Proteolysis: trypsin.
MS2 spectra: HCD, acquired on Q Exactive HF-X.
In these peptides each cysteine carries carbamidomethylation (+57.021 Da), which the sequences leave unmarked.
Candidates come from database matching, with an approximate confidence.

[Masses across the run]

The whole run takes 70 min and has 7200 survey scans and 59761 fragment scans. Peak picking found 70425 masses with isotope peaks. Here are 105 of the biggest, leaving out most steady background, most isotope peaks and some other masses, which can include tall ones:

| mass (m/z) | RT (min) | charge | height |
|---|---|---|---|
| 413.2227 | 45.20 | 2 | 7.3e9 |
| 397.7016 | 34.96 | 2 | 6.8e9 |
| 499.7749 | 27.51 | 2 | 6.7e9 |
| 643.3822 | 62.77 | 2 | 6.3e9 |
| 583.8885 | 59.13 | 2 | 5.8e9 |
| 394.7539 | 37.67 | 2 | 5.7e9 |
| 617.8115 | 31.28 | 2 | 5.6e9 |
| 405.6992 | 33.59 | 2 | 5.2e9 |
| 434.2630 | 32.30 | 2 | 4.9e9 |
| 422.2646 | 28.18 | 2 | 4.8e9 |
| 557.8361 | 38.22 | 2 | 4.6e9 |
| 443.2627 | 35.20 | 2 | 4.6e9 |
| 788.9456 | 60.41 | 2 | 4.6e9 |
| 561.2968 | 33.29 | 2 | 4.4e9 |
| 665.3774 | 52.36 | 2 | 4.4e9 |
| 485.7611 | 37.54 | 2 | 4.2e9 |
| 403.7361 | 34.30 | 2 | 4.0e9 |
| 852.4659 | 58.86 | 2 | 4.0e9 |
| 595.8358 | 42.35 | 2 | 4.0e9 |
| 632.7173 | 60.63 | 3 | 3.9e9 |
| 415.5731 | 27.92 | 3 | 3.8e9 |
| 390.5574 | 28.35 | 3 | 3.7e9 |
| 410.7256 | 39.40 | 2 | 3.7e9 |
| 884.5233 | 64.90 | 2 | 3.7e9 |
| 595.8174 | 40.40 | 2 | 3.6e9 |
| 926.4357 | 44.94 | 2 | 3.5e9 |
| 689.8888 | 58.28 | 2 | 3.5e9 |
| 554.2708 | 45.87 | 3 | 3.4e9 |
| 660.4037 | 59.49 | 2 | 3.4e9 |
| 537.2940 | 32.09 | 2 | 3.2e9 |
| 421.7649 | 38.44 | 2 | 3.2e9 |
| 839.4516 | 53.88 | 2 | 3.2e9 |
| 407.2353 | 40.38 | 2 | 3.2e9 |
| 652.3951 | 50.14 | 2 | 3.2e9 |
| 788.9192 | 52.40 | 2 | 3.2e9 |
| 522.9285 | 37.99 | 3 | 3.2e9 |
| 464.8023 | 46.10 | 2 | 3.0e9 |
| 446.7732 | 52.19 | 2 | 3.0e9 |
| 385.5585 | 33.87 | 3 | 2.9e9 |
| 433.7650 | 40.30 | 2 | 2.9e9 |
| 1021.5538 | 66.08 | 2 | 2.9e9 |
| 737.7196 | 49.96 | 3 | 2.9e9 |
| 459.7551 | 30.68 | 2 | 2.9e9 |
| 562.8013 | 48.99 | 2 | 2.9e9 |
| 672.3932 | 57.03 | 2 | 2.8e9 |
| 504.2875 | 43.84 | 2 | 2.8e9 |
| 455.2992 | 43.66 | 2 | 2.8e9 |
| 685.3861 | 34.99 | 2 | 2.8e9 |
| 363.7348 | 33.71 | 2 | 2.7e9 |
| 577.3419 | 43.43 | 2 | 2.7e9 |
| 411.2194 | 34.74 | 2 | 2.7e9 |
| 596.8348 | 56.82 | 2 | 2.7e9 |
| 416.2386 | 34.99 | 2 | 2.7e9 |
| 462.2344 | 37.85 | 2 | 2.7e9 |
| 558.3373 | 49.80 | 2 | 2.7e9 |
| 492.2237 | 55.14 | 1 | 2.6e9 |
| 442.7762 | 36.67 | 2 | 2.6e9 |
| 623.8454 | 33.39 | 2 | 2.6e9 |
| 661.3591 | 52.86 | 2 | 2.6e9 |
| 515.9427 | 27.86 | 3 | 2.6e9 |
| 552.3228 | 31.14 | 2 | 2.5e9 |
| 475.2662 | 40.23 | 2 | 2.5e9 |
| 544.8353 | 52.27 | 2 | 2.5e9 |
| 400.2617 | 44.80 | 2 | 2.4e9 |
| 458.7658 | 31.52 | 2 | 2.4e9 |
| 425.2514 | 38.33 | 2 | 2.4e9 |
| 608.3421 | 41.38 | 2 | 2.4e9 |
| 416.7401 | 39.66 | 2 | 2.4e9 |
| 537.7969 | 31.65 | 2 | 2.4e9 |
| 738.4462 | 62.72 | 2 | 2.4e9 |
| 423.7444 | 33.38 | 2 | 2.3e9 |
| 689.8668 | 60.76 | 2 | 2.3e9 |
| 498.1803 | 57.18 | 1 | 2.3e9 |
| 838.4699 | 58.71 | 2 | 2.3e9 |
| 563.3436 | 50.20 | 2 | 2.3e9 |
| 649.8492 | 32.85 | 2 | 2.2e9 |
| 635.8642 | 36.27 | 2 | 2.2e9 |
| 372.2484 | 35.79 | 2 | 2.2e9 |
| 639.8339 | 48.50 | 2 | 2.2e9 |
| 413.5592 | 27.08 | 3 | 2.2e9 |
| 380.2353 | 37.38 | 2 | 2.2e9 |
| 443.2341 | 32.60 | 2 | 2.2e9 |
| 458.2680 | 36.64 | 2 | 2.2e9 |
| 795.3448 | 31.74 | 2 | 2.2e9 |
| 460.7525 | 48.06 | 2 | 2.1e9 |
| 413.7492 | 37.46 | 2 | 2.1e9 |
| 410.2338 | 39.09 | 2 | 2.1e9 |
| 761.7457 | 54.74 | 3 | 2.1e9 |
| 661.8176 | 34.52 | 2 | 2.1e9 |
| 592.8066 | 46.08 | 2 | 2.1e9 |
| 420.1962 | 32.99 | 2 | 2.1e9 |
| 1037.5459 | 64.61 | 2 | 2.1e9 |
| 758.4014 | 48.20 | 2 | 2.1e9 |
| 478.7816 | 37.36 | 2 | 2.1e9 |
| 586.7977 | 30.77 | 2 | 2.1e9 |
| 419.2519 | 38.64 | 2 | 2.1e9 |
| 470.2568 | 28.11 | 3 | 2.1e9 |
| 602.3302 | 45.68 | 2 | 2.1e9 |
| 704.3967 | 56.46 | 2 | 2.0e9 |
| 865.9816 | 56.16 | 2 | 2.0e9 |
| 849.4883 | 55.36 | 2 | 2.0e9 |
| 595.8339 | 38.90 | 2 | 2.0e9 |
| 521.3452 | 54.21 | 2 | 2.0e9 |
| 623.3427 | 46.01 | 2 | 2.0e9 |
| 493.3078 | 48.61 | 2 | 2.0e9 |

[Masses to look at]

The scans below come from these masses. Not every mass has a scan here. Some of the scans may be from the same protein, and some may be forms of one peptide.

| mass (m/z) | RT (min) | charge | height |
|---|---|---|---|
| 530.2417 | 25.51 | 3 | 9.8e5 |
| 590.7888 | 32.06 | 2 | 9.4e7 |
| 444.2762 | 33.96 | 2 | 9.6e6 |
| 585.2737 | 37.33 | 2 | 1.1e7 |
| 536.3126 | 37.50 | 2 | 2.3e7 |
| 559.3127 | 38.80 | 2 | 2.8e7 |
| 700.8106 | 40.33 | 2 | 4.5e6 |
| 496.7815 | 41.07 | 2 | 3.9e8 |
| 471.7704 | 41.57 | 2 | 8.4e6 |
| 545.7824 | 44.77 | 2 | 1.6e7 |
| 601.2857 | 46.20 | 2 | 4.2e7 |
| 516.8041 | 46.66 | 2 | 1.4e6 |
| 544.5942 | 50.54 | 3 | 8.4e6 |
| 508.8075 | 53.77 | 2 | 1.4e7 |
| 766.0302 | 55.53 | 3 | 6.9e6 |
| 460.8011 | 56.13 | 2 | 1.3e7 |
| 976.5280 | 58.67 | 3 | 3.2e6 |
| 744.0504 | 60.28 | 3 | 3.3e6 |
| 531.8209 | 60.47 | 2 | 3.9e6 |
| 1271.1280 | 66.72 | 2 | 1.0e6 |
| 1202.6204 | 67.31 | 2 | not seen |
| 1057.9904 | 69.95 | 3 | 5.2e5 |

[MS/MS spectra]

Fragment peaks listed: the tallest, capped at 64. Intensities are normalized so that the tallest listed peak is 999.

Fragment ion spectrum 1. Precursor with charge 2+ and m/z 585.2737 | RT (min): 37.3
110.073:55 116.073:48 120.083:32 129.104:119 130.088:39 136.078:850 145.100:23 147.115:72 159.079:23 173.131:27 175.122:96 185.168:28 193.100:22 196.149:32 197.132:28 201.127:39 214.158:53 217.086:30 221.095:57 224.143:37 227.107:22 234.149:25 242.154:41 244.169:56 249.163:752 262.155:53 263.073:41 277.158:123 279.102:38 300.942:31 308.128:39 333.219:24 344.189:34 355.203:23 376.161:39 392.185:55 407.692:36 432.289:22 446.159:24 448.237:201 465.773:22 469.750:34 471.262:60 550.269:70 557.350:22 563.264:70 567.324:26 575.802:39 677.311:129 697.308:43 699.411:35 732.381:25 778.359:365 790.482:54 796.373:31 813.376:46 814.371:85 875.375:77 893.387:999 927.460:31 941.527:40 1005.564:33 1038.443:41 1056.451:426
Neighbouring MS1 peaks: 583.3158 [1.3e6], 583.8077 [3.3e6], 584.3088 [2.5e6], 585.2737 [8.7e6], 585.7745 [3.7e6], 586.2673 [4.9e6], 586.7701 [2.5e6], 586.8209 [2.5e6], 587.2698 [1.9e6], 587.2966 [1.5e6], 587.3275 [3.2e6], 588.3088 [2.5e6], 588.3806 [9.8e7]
Possible peptides:
#1 IYDTNDWSR [0.99]
From: ATP-dependent helicase (CNY62_12670, A0A291C135)
Annotated peaks: 136.08 Y immonium; 175.12 y(1); 217.09 int DT; 249.16 a(2); 262.16 y(2); 277.16 b(2); 279.10 int YD; 392.19 b(3); 446.16 int DTND; 448.24 y(3); 563.26 y(4); 677.31 y(5); 778.36 y(6); 875.38 y(7)-H2O; 893.39 y(7); 1038.44 y(8)-H2O; 1056.45 y(8)
Probable second peptide in the scan: M(ox)DLVM(ox)PYDR [z=2] - 263.07 b(2); 376.16 b(3); 550.27 y(4); 697.31 y(5); 796.37 y(6)

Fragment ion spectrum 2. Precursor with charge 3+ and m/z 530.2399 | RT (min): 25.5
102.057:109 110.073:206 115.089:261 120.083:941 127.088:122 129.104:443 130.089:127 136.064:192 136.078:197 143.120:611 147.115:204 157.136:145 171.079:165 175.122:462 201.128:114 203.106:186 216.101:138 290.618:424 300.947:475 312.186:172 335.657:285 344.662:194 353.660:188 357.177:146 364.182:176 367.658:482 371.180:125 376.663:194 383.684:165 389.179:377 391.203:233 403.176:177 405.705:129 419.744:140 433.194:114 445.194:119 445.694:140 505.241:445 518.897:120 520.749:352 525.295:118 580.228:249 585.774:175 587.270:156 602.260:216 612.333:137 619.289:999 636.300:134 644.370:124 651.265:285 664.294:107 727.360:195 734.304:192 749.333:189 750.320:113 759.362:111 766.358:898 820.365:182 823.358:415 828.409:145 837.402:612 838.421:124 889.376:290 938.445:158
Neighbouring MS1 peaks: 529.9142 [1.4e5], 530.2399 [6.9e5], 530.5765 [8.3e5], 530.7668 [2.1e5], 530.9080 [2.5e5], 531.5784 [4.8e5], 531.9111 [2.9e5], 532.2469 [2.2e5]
Possible peptides:
#1 RM(ox)EM(ox)ATAFNNSER [0.99]
From: ATP-dependent helicase (CNY62_12670, A0A291C135)
Annotated peaks: 102.06 E immonium; 120.08 F immonium; 175.12 y(1); 290.62 b(4) 2+; 367.66 b(6)-H2O 2+; 376.66 b(6) 2+; 383.68 y(6) 2+; 391.20 y(3); 403.18 b(7)-H2O 2+; 433.19 b(3); 505.24 y(4); 580.23 b(4); 587.27 b(5)-CH4SO; 602.26 y(5)-NH3; 619.29 y(5); 651.27 b(5); 734.30 b(6)-H2O; 749.33 y(6)-NH3; 766.36 y(6); 820.37 y(7)-NH3; 823.36 b(7); 837.40 y(7); 938.45 y(8)

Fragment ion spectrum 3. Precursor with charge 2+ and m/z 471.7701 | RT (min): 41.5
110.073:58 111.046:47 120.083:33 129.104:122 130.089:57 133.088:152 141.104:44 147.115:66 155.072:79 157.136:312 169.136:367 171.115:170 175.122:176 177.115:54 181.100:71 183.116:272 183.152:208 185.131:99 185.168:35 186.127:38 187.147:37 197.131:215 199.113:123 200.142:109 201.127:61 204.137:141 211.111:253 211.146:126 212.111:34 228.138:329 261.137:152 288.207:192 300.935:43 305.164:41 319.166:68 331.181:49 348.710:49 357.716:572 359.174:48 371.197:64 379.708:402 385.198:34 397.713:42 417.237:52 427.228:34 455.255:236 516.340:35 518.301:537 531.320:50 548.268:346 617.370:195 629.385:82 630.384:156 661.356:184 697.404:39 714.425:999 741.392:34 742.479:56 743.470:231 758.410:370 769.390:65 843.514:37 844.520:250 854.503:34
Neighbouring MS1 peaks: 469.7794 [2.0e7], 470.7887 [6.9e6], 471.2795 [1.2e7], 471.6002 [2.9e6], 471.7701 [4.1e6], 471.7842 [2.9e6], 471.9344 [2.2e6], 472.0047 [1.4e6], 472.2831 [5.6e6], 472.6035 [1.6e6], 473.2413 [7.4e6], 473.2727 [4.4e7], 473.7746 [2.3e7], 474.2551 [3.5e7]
Possible peptides:
#1 ALPLMQNR [0.95]
From: ATP-dependent helicase (CNY62_12670, A0A291C135)
Annotated peaks: 157.14 a(2); 175.12 y(1); 185.13 b(2); 331.18 y(5) 2+; 371.20 y(6)-NH3 2+; 379.71 y(6) 2+; 548.27 y(4); 661.36 y(5); 758.41 y(6)

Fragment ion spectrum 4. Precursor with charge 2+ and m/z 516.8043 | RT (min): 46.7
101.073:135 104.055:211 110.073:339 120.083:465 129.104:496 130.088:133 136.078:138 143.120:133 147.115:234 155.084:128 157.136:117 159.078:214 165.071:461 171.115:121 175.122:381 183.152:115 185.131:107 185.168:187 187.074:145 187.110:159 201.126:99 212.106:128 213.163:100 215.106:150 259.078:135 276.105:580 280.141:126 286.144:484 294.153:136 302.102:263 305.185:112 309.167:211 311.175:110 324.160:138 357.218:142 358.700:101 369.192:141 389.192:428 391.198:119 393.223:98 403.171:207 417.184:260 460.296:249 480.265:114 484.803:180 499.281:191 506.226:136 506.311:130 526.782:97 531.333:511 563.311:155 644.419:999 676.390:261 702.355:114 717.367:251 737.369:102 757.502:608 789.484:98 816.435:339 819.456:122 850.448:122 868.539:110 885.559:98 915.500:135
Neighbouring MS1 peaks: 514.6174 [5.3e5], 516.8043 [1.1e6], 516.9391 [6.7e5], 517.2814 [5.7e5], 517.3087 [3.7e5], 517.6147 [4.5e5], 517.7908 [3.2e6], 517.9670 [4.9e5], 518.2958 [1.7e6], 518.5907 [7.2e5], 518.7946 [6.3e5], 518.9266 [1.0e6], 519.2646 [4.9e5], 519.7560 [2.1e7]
Possible peptides:
#1 M(ox)QILAALTR [0.99]
From: ATP-dependent helicase (CNY62_12670, A0A291C135)
Annotated peaks: 101.07 Q immonium; 104.06 M immonium; 175.12 y(1); 212.11 b(2)-CH4SO; 259.08 b(2)-NH3; 276.11 b(2); 389.19 b(3); 460.30 y(4); 484.80 precursor-CH4SO 2+; 531.33 y(5); 644.42 y(6); 757.50 y(7); 868.54 y(8)-NH3; 885.56 y(8)
Probable second peptide in the scan: KEVMDVLNIDSER [z=3] - 357.22 b(3); 391.20 y(3); 506.23 y(4); 702.36 b(6)

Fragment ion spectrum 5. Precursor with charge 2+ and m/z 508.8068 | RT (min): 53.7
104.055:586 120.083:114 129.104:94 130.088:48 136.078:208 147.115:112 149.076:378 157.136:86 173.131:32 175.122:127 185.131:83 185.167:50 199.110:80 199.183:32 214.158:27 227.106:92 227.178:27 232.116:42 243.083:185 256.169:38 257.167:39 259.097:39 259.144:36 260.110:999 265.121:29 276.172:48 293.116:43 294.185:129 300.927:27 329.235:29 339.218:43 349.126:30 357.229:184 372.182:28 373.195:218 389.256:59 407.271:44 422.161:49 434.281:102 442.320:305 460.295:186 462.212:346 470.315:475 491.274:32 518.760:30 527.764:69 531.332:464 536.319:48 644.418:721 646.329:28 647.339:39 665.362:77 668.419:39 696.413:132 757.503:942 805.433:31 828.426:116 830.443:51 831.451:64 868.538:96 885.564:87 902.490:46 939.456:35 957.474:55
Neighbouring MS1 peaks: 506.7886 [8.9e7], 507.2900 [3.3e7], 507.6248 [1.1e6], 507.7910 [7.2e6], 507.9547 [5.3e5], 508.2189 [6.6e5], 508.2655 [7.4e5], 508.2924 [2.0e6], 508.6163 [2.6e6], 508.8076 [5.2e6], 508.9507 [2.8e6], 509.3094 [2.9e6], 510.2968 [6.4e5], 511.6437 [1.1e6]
Compared with scan 4, this peptide measures about 16.00 Da lighter. Recurring here: that scan's y(1), y(4), y(5), y(6), y(7) and y(8). Shifted by that mass: that scan's b(2) to 260.11, b(3) to 373.20.
Possible peptides:
#1 MQILAALTR [0.99]
From: ATP-dependent helicase (CNY62_12670, A0A291C135)
Annotated peaks: 104.06 M immonium; 157.14 int LA-CO; 175.12 y(1); 185.13 int LA; 199.18 int IL-CO; 227.18 int IL; 232.12 a(2); 243.08 b(2)-NH3; 256.17 int LAA; 257.17 y(5)-H2O 2+; 259.14 y(2)-NH3; 260.11 b(2); 276.17 y(2); 373.20 b(3); 389.26 y(3); 434.28 y(8)-H2O 2+; 460.30 y(4); 531.33 y(5); 644.42 y(6); 757.50 y(7); 868.54 y(8)-NH3; 885.56 y(8)

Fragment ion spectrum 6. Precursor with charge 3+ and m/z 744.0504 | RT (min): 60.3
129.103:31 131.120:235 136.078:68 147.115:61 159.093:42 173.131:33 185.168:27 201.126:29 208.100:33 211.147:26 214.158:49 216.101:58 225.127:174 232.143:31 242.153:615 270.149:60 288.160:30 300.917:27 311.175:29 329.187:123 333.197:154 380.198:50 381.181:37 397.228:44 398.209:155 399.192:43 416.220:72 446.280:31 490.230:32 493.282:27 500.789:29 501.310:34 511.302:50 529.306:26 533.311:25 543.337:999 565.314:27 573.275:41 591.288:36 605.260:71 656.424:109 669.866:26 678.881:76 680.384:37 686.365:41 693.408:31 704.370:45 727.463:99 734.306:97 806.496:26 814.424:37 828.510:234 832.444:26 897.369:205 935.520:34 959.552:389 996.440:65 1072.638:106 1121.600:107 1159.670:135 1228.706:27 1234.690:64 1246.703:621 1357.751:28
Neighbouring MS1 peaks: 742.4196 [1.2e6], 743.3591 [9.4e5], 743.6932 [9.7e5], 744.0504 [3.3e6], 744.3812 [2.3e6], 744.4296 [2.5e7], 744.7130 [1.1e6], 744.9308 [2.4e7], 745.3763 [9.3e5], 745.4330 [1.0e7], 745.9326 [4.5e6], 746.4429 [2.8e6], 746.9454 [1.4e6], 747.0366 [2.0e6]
Possible peptides:
#1 SLIEHILEGELVYEDEEGR [0.90]
From: ATP-dependent helicase (CNY62_12670, A0A291C135)
Annotated peaks: 136.08 Y immonium; 173.13 a(2); 201.13 b(2); 232.14 y(2); 490.23 y(4); 605.26 y(5); 693.41 b(6); 734.31 y(6); 806.50 b(7); 897.37 y(7); 935.52 b(8); 996.44 y(8); 1121.60 b(10); 1234.69 b(11)
Probable second peptide in the scan: IQSSIMTAIPLWK [z=2] - 147.12 y(1); 242.15 b(2); 329.19 b(3); 333.20 y(2); 416.22 b(4); 446.28 y(3); 529.31 b(5); 543.34 y(4); 656.42 y(5); 727.46 y(6); 828.51 y(7); 959.55 y(8); 1072.64 y(9); 1159.67 y(10); 1246.70 y(11)

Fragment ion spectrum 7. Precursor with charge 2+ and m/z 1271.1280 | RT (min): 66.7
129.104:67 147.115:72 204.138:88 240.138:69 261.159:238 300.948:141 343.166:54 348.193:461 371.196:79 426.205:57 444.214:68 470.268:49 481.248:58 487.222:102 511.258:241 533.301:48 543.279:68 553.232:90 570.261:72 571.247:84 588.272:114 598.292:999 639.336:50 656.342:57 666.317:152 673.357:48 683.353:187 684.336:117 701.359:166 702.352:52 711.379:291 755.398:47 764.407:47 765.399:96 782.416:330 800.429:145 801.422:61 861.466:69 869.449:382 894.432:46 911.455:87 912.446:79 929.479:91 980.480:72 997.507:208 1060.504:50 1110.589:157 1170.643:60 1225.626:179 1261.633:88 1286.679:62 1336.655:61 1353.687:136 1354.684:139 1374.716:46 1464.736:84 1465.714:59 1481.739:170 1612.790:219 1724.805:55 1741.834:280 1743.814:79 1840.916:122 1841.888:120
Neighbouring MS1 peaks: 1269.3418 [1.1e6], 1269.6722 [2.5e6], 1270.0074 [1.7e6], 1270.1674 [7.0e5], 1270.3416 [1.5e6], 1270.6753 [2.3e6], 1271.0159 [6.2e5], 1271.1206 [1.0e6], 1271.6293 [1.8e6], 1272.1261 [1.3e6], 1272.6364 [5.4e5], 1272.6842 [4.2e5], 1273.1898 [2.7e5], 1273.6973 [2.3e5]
Possible peptides:
#1 GSLNDTLVEMQQDLQSAISYSGGK [0.99]
From: GMP reductase (guaC, A0A1D2KGK5)
Annotated peaks: 129.10 y(1)-H2O; 147.12 y(1); 204.14 y(2); 240.14 b(3)-H2O; 261.16 y(3); 343.17 int LND; 348.19 y(4); 444.21 int LNDT; 487.22 b(5); 511.26 y(5); 570.26 b(6)-H2O; 571.25 b(6)-NH3; 588.27 b(6); 598.29 y(6); 673.36 a(7); 683.35 b(7)-H2O; 684.34 b(7)-NH3; 701.36 b(7); 711.38 y(7); 764.41 y(8)-H2O; 782.42 y(8); 800.43 b(8); 869.45 y(9); 911.46 b(9)-H2O; 912.45 b(9)-NH3; 929.48 b(9); 980.48 y(10)-NH3; 997.51 y(10); 1060.50 b(10); 1110.59 y(11); 1225.63 y(12); 1336.66 y(13)-NH3; 1353.69 y(13); 1354.68 y(13) isotope; 1481.74 y(14); 1612.79 y(15); 1724.81 y(16)-NH3; 1741.83 y(16); 1840.92 y(17)

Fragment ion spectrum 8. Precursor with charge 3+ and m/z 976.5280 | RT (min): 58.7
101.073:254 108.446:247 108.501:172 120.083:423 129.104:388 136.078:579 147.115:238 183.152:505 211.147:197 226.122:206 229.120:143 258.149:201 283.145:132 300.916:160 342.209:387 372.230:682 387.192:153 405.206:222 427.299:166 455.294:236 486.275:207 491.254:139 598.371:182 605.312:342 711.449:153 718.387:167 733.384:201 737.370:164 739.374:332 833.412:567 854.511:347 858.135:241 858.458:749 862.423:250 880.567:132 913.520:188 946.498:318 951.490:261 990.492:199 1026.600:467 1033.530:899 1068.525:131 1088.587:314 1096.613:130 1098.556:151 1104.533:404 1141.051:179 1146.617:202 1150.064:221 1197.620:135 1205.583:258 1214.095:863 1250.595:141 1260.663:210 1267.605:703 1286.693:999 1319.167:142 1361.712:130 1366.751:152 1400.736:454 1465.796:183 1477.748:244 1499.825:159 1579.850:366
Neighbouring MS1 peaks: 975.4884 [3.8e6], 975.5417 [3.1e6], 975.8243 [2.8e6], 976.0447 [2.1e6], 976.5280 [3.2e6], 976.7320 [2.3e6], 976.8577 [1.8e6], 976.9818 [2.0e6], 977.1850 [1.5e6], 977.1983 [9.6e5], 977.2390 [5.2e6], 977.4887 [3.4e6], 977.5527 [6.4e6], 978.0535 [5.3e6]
Possible peptides:
#1 LKQDILSDLPSLNETNLSIDLNSEQK [0.90]
From: ATP-dependent helicase (CNY62_12670, A0A291C135)
Annotated peaks: 101.07 Q immonium; 129.10 y(1)-H2O; 147.12 y(1); 258.15 y(2)-NH3; 342.21 int DIL; 387.19 y(3)-NH3; 491.25 y(4); 598.37 b(5); 711.45 b(6); 718.39 y(6); 737.37 y(13)-NH3 2+; 833.41 y(7); 913.52 b(8); 946.50 y(8); 951.49 y(17) 2+; 1026.60 b(9); 1033.53 y(9); 1146.62 y(10); 1260.66 y(11); 1361.71 y(12)

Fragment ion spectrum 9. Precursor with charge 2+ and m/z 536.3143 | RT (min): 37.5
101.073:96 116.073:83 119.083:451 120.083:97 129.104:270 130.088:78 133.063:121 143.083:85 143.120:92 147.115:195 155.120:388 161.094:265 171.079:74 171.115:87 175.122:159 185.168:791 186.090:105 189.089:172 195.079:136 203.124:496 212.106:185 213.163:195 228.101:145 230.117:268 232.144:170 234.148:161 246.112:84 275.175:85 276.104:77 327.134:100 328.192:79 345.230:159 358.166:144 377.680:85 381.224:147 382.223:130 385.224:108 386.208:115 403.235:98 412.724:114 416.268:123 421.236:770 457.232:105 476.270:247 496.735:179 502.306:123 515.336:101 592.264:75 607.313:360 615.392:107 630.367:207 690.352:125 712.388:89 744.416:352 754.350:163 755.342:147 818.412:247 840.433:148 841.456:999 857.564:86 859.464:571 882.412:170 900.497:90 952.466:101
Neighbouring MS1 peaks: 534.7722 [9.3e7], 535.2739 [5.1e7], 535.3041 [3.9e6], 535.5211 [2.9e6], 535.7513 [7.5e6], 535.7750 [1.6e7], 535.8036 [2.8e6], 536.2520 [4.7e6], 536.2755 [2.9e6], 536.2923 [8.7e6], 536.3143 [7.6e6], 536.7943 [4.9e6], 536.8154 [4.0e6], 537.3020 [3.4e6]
Possible peptides:
#1 VIDELVQQK [0.99]
From: ATP-dependent helicase (CNY62_12670, A0A291C135)
Annotated peaks: 101.07 Q immonium; 129.10 y(1)-H2O; 130.09 y(1)-NH3; 147.12 y(1); 185.17 a(2); 213.16 b(2); 275.18 y(2); 328.19 b(3); 358.17 int IDE; 385.22 y(3)-H2O; 386.21 y(3)-NH3; 403.24 y(3); 457.23 b(4); 502.31 y(4); 615.39 y(5); 841.46 y(7)-H2O; 859.46 y(7)
Probable second peptide in the scan: TSGAM(ox)MMLGR [z=2] - 175.12 y(1); 189.09 b(2); 232.14 y(2); 246.11 b(3); 345.23 y(3); 476.27 y(4); 607.31 y(5); 754.35 y(6); 882.41 y(8)

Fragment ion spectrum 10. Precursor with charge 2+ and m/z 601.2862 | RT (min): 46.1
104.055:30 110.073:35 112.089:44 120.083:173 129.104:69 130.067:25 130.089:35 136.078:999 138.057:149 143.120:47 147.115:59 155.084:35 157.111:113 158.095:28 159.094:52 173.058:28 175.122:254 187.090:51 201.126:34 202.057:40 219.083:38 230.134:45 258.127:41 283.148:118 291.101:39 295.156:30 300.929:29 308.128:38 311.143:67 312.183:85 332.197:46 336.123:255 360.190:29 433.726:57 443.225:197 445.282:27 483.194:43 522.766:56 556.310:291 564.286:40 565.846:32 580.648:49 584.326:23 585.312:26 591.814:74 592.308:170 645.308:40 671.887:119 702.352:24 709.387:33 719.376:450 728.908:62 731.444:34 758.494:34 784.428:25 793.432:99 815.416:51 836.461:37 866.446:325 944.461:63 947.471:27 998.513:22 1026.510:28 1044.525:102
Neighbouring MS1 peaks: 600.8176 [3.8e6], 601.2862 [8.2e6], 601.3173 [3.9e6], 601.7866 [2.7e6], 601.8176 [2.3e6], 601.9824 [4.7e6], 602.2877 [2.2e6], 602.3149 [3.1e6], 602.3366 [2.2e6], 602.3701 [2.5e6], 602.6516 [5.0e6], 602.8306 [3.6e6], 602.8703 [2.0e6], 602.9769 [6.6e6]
Possible peptides:
#1 DGYFYIMHR [0.99]
From: GMP reductase (guaC, A0A1D2KGK5)
Annotated peaks: 104.06 M immonium; 110.07 H immonium; 112.09 R-NH3 immonium; 120.08 F immonium; 136.08 Y immonium; 157.11 y(1)-H2O; 158.10 y(1)-NH3; 173.06 b(2); 175.12 y(1); 283.15 int YF-CO; 295.16 y(2)-NH3; 308.13 a(3); 311.14 int YF; 312.18 y(2); 336.12 b(3); 360.19 y(5) 2+; 433.73 y(6) 2+; 443.23 y(3); 483.19 b(4); 556.31 y(4); 702.35 y(5)-NH3; 719.38 y(5); 866.45 y(6)
Probable second peptide in the scan: RPPLMNWMR [z=2] - 709.39 b(6); 947.47 y(7); 1026.51 b(8); 1044.53 y(8)

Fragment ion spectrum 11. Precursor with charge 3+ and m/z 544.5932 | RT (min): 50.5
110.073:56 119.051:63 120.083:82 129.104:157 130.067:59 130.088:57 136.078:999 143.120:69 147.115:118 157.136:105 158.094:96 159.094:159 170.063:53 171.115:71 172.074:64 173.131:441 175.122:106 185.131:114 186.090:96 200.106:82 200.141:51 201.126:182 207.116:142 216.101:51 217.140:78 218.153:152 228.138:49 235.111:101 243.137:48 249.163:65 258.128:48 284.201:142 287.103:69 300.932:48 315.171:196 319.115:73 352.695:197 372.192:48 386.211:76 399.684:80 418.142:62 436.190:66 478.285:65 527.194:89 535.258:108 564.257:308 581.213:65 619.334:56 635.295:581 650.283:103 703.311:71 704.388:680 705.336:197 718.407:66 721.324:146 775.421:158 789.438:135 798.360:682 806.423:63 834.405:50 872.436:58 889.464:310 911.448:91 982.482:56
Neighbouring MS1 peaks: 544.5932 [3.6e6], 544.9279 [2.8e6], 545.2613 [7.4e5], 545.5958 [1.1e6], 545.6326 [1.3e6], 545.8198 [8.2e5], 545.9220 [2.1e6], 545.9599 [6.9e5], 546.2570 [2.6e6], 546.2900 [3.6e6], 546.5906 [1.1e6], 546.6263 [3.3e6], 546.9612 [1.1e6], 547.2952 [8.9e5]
Possible peptides: unknown

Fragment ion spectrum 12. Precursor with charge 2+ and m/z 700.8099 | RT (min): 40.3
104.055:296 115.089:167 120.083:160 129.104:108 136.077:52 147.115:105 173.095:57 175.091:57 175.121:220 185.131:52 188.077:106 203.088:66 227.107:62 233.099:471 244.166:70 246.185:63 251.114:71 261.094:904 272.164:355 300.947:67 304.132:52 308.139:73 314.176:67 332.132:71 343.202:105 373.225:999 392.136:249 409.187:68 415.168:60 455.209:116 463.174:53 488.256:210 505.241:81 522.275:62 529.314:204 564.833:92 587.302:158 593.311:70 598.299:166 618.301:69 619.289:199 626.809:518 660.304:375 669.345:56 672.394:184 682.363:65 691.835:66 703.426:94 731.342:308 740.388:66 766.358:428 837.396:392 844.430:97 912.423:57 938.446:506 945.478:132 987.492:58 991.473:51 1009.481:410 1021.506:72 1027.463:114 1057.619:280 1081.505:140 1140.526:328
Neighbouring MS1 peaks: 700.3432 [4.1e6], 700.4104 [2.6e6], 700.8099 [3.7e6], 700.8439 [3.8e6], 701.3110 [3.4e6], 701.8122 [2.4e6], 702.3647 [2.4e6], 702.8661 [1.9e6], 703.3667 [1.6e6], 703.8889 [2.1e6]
Relative to scan 2, the neutral mass is about 188.09 Da lighter. Shared peaks include scan 2's y(1), y(4), y(5), y(6), y(7) and y(8). Shifted by that mass: scan 2's b(4) to 392.14 (b(3) here), b(5) to 463.17 (b(4) here).
Possible peptides:
#1 MEMATAFNNSER [0.99]
From: ATP-dependent helicase (CNY62_12670, A0A291C135)
Annotated peaks: 104.06 M immonium; 120.08 F immonium; 173.10 int AT; 175.09 int MA-CO; 175.12 y(1); 203.09 int MA; 233.10 a(2); 261.09 b(2); 332.13 int EMA; 392.14 b(3); 463.17 b(4); 505.24 y(4); 619.29 y(5); 766.36 y(6); 837.40 y(7); 938.45 y(8); 991.47 y(9)-H2O; 1009.48 y(9); 1140.53 y(10)
Probable second peptide in the scan: TGLAPEKPNVFVK [z=2] - 147.12 y(1); 246.19 y(2); 272.16 b(3); 343.20 b(4); 703.43 y(6); 1057.62 y(9)

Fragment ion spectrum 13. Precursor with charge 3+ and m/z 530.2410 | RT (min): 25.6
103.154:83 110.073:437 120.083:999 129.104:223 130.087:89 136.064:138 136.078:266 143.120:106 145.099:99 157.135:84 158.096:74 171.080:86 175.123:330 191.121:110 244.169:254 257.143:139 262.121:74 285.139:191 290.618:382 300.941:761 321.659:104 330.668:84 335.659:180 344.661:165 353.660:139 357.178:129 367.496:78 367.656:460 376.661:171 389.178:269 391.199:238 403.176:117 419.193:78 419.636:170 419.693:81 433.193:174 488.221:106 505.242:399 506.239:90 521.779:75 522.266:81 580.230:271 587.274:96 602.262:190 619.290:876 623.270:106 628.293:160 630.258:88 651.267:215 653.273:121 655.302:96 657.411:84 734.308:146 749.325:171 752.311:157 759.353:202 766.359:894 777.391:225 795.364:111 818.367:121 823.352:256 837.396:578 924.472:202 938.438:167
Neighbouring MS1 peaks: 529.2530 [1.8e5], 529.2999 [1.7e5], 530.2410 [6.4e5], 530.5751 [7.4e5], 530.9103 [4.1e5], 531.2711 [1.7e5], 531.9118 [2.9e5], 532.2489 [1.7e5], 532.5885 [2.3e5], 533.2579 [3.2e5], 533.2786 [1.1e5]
Same precursor as scan 2 and at about the same time. Recurring here: scan 2's b(7), y(1), y(3), y(4), y(5), y(6), y(7) and y(8).
Possible peptides:
#1 RM(ox)EM(ox)ATAFNNSER [0.99]
From: ATP-dependent helicase (CNY62_12670, A0A291C135)
Annotated peaks: 120.08 F immonium; 158.10 y(1)-NH3; 175.12 y(1); 262.12 int FN; 290.62 b(4) 2+; 367.66 b(6)-H2O 2+; 376.66 b(6) 2+; 391.20 y(3); 403.18 b(7)-H2O 2+; 433.19 b(3); 488.22 y(4)-NH3; 505.24 y(4); 580.23 b(4); 602.26 y(5)-NH3; 619.29 y(5); 623.27 a(5); 651.27 b(5); 734.31 b(6)-H2O; 749.33 y(6)-NH3; 752.31 b(6); 759.35 b(7)-CH4SO; 766.36 y(6); 795.36 a(7); 823.35 b(7); 837.40 y(7); 938.44 y(8)

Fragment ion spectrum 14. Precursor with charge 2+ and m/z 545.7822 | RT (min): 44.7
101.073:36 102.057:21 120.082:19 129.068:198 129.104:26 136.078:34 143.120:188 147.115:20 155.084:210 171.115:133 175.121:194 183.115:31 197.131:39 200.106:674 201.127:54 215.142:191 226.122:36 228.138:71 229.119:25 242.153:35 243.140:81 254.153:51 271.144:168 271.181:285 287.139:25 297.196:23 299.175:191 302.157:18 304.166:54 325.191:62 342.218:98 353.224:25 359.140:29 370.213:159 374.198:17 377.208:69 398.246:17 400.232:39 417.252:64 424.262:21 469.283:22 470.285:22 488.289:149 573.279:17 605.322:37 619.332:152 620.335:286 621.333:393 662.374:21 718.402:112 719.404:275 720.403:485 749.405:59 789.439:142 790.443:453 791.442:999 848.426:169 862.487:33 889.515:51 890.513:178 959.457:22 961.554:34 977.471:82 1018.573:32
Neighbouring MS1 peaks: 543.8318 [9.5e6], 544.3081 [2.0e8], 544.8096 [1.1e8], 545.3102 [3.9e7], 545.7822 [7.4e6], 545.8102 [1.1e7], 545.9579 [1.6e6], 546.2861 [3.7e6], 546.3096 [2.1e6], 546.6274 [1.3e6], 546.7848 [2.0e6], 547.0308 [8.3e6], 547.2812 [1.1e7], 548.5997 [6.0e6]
Possible peptides:
#1 IEGWDITEK [0.90]
From: XRE family transcriptional regulator (CNY62_03400, A0A291BWE1)
Annotated peaks: 102.06 E immonium; 129.10 y(1)-H2O; 147.12 y(1); 215.14 a(2); 243.14 b(2); 377.21 y(3); 605.32 y(5); 848.43 y(7); 959.46 y(8)-H2O; 977.47 y(8)
Probable second peptide in the scan: AGAVAVMALER [z=2] - 129.07 b(2); 175.12 y(1); 200.11 b(3); 299.18 b(4); 304.17 y(2); 370.21 b(5); 417.25 y(3); 469.28 b(6); 488.29 y(4); 619.33 y(5); 718.40 y(6); 789.44 y(7)

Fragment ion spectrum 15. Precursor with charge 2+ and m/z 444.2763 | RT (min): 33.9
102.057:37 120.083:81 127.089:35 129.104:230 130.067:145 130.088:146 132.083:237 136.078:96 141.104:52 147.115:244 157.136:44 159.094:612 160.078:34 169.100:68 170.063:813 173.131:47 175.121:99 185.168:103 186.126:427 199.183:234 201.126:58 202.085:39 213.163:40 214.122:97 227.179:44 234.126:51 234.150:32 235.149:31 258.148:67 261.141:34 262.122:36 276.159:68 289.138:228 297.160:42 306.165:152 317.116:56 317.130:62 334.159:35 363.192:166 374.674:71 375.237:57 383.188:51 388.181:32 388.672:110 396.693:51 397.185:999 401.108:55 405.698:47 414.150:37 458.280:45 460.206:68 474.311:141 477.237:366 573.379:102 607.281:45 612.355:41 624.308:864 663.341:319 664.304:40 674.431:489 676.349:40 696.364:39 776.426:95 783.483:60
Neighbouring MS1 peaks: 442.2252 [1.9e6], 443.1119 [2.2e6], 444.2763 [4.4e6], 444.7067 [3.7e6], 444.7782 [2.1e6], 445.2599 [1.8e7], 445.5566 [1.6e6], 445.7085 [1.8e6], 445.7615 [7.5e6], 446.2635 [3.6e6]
Possible peptides:
#1 NVTVVVTR [0.99]
From: Putative translation regulator (yvyE, A0A1D2LSU4)
Annotated peaks: 175.12 y(1); 186.13 a(2); 214.12 b(2); 297.16 b(3)-H2O; 375.24 y(3); 474.31 y(4); 573.38 y(5); 674.43 y(6)

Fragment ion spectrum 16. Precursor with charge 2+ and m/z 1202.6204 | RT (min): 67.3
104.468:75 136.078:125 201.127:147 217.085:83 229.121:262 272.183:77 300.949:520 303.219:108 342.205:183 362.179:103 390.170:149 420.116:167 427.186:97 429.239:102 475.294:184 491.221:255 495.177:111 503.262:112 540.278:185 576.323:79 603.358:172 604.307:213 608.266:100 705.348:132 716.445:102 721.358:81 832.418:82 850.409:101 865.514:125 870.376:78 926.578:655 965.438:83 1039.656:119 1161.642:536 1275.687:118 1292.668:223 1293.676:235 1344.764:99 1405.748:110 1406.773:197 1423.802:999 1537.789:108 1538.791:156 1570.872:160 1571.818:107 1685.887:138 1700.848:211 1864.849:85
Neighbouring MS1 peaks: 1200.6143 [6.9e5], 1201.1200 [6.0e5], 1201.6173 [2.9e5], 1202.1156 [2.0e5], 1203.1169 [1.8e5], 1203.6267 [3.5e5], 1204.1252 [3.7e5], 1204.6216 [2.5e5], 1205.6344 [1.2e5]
Possible peptides:
#1 TPYELTYMLMPLFVSEADRK [0.90]
From: ATP-dependent helicase (CNY62_12670, A0A291C135)
Annotated peaks: 136.08 Y immonium; 303.22 y(2); 362.18 b(3); 390.17 int PYE; 491.22 b(4); 604.31 b(5); 705.35 b(6); 850.41 b(7)-H2O; 1161.64 y(10); 1292.67 y(11); 1293.68 y(11) isotope; 1405.75 y(12)

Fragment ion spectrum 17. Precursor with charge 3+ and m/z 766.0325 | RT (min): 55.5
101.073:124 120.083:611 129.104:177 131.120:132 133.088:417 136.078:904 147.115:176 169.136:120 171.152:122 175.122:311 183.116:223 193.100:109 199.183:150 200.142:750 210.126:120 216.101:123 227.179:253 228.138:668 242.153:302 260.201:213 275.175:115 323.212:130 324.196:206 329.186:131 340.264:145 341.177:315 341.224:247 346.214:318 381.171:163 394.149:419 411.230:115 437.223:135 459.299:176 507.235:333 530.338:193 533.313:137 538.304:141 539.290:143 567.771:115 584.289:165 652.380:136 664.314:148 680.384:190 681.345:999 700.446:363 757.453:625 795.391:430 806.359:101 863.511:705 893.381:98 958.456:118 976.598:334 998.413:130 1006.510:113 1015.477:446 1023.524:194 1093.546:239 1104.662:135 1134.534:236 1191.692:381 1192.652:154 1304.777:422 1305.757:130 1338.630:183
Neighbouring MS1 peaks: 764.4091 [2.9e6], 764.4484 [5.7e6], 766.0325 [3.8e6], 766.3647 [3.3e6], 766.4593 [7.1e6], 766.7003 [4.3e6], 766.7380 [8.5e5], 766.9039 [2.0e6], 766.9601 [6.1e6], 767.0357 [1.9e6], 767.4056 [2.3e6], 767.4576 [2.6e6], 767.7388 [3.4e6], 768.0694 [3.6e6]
Possible peptides:
#1 LQVTHYYNDFGYNPFFDR [0.99]
From: ATP-dependent helicase (CNY62_12670, A0A291C135)
Annotated peaks: 101.07 Q immonium; 120.08 F immonium; 136.08 Y immonium; 175.12 y(1); 242.15 b(2); 323.21 b(3)-H2O; 324.20 b(3)-NH3; 329.19 int QVT; 341.18 y(5) 2+; 341.22 b(3); 437.22 y(3); 507.24 int PFFD; 567.77 b(9) 2+; 584.29 y(4); 664.31 y(5)-NH3; 681.35 y(5); 795.39 y(6); 958.46 y(7); 1015.48 y(8); 1134.53 b(9); 1338.63 b(11)
Probable second peptide in the scan: QVLSQIYGLAIAQK [z=2] - 147.12 y(1); 228.14 b(2); 275.18 y(2); 346.21 y(3); 459.30 y(4); 530.34 y(5); 700.45 y(7); 863.51 y(8); 976.60 y(9); 1104.66 y(10); 1191.69 y(11); 1304.78 y(12)

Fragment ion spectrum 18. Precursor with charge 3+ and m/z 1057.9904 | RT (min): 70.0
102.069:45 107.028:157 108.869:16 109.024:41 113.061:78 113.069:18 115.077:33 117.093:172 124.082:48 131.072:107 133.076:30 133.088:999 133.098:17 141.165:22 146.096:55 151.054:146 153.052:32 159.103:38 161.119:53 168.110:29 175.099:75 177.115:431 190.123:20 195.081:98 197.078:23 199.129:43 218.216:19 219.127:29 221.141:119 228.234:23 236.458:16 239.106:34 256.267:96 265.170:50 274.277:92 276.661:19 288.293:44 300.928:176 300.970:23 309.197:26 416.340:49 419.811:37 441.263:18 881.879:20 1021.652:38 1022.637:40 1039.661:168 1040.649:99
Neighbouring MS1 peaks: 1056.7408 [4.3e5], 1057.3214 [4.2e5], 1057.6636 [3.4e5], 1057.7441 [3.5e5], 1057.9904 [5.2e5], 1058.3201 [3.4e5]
Possible peptides: no peptide assigned

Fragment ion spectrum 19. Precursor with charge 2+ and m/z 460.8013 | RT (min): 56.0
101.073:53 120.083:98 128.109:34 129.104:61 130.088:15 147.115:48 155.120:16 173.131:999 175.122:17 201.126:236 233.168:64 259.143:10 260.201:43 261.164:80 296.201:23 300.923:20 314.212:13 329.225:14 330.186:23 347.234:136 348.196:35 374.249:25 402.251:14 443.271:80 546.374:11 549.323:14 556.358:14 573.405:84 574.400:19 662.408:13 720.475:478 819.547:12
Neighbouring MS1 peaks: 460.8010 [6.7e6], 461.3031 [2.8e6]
Possible peptides:
#1 TVFLISLK [0.99]
From: ATP-dependent helicase (CNY62_12670, A0A291C135)
Annotated peaks: 120.08 F immonium; 129.10 y(1)-H2O; 130.09 y(1)-NH3; 147.12 y(1); 173.13 a(2); 201.13 b(2); 233.17 int FL-CO; 260.20 y(2); 261.16 int FL; 296.20 int LIS-H2O; 314.21 int LIS; 329.23 y(3)-H2O; 330.19 b(3)-H2O; 347.23 y(3); 348.20 b(3); 374.25 int FLI; 443.27 b(4)-H2O; 556.36 b(5)-H2O; 573.41 y(5); 720.48 y(6); 819.55 y(7)

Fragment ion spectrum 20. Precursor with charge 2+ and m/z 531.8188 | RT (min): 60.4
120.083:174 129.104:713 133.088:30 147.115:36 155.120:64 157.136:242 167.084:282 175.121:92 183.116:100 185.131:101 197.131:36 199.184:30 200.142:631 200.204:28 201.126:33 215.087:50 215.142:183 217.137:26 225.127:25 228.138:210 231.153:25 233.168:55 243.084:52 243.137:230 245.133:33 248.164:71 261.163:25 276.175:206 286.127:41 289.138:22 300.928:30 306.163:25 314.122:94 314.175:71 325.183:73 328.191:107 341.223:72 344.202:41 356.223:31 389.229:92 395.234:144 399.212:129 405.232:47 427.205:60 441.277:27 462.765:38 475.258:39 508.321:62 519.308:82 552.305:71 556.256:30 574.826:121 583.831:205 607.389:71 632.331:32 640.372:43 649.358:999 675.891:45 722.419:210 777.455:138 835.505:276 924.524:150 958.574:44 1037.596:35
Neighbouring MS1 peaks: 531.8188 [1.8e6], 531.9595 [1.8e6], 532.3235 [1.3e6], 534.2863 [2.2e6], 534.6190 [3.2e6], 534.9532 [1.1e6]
Possible peptides:
#1 NLIDVIFTK [0.99]
From: Transcriptional regulator (BTBSAS_50111, A0A1D2LMG2)
Annotated peaks: 120.08 F immonium; 129.10 y(1)-H2O; 147.12 y(1); 200.14 a(2); 228.14 b(2); 248.16 y(2); 328.19 int IDV; 341.22 b(3); 395.23 y(3); 441.28 int LIDV; 508.32 y(4); 607.39 y(5); 722.42 y(6); 835.51 y(7)

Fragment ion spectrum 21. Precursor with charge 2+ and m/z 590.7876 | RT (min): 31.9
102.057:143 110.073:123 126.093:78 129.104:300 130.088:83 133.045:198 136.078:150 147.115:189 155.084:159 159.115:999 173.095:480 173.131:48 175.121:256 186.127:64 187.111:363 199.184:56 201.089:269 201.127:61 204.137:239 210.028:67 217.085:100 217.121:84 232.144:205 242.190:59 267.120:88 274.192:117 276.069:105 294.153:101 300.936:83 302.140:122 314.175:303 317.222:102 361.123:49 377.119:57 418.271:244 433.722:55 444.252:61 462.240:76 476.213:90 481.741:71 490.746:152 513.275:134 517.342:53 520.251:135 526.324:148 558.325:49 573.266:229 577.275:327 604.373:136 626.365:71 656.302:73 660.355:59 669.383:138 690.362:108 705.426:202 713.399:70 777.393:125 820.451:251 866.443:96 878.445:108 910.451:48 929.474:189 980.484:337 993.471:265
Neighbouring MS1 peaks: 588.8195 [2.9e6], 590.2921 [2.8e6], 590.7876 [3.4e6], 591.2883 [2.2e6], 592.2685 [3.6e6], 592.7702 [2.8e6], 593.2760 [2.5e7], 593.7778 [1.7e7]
Possible peptides:
#1 AECDTSVTLGK [0.99]
From: GMP reductase (guaC, A0A1D2KGK5)
Annotated peaks: 102.06 E immonium; 129.10 y(1)-H2O; 130.09 y(1)-NH3; 133.05 C(cam) immonium; 147.12 y(1); 173.10 a(2); 186.13 y(2)-H2O; 187.11 y(2)-NH3; 201.09 b(2); 204.14 y(2); 317.22 y(3); 361.12 b(3); 377.12 int CDT; 418.27 y(4); 481.74 y(9)-H2O 2+; 490.75 y(9) 2+; 517.34 y(5); 604.37 y(6); 705.43 y(7); 820.45 y(8); 980.48 y(9)
Probable second peptide in the scan: SVDTSLGPEM(ox)K [z=2] - 294.15 y(2); 302.14 b(3); 520.25 y(4); 577.28 y(5); 690.36 y(6); 777.39 y(7); 878.45 y(8); 993.47 y(9)

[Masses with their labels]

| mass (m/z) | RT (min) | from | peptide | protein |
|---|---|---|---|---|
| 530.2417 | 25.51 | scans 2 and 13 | RM(ox)EM(ox)ATAFNNSER | ATP-dependent helicase (A0A291C135) |
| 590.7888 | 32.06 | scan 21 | AECDTSVTLGK | guaC |
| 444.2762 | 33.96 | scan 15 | NVTVVVTR | yvyE |
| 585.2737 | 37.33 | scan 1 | IYDTNDWSR | ATP-dependent helicase (A0A291C135) |
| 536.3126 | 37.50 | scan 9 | VIDELVQQK | ATP-dependent helicase (A0A291C135) |
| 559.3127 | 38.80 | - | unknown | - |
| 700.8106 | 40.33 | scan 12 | MEMATAFNNSER | ATP-dependent helicase (A0A291C135) |
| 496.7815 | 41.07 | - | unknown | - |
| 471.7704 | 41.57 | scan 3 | ALPLMQNR | ATP-dependent helicase (A0A291C135) |
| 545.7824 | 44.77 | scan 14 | IEGWDITEK | XRE family transcriptional regulator (A0A291BWE1) |
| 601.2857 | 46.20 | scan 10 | DGYFYIMHR | guaC |
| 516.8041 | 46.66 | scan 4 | M(ox)QILAALTR | ATP-dependent helicase (A0A291C135) |
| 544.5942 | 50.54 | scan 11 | unknown | - |
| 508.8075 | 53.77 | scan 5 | MQILAALTR | ATP-dependent helicase (A0A291C135) |
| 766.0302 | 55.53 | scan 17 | LQVTHYYNDFGYNPFFDR | ATP-dependent helicase (A0A291C135) |
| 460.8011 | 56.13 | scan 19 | TVFLISLK | ATP-dependent helicase (A0A291C135) |
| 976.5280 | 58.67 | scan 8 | LKQDILSDLPSLNETNLSIDLNSEQK | ATP-dependent helicase (A0A291C135) |
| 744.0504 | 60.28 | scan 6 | SLIEHILEGELVYEDEEGR | ATP-dependent helicase (A0A291C135) |
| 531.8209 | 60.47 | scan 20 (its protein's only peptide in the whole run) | NLIDVIFTK | Transcriptional regulator (A0A1D2LMG2) (rests on one peptide) |
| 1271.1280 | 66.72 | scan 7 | GSLNDTLVEMQQDLQSAISYSGGK | guaC |
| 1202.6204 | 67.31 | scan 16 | TPYELTYMLMPLFVSEADRK | ATP-dependent helicase (A0A291C135) |
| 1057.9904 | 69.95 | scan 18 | unknown | - |

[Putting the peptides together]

- Scans 1, 2, 3, 4, 5, 6, 8, 9, 12, 13, 16, 17 and 19: 11 peptides of ATP-dependent helicase (CNY62_12670, A0A291C135). These scans cover residues 62-70, 106-125, 193-201, 366-383, 490-508, 546-553, 791-816, 841-849 and 924-944 of its 1041 residues.
- Scans 7, 10 and 21: 3 peptides of GMP reductase (guaC, A0A1D2KGK5). These scans cover residues 23-33, 60-68 and 280-303 of its 324 residues.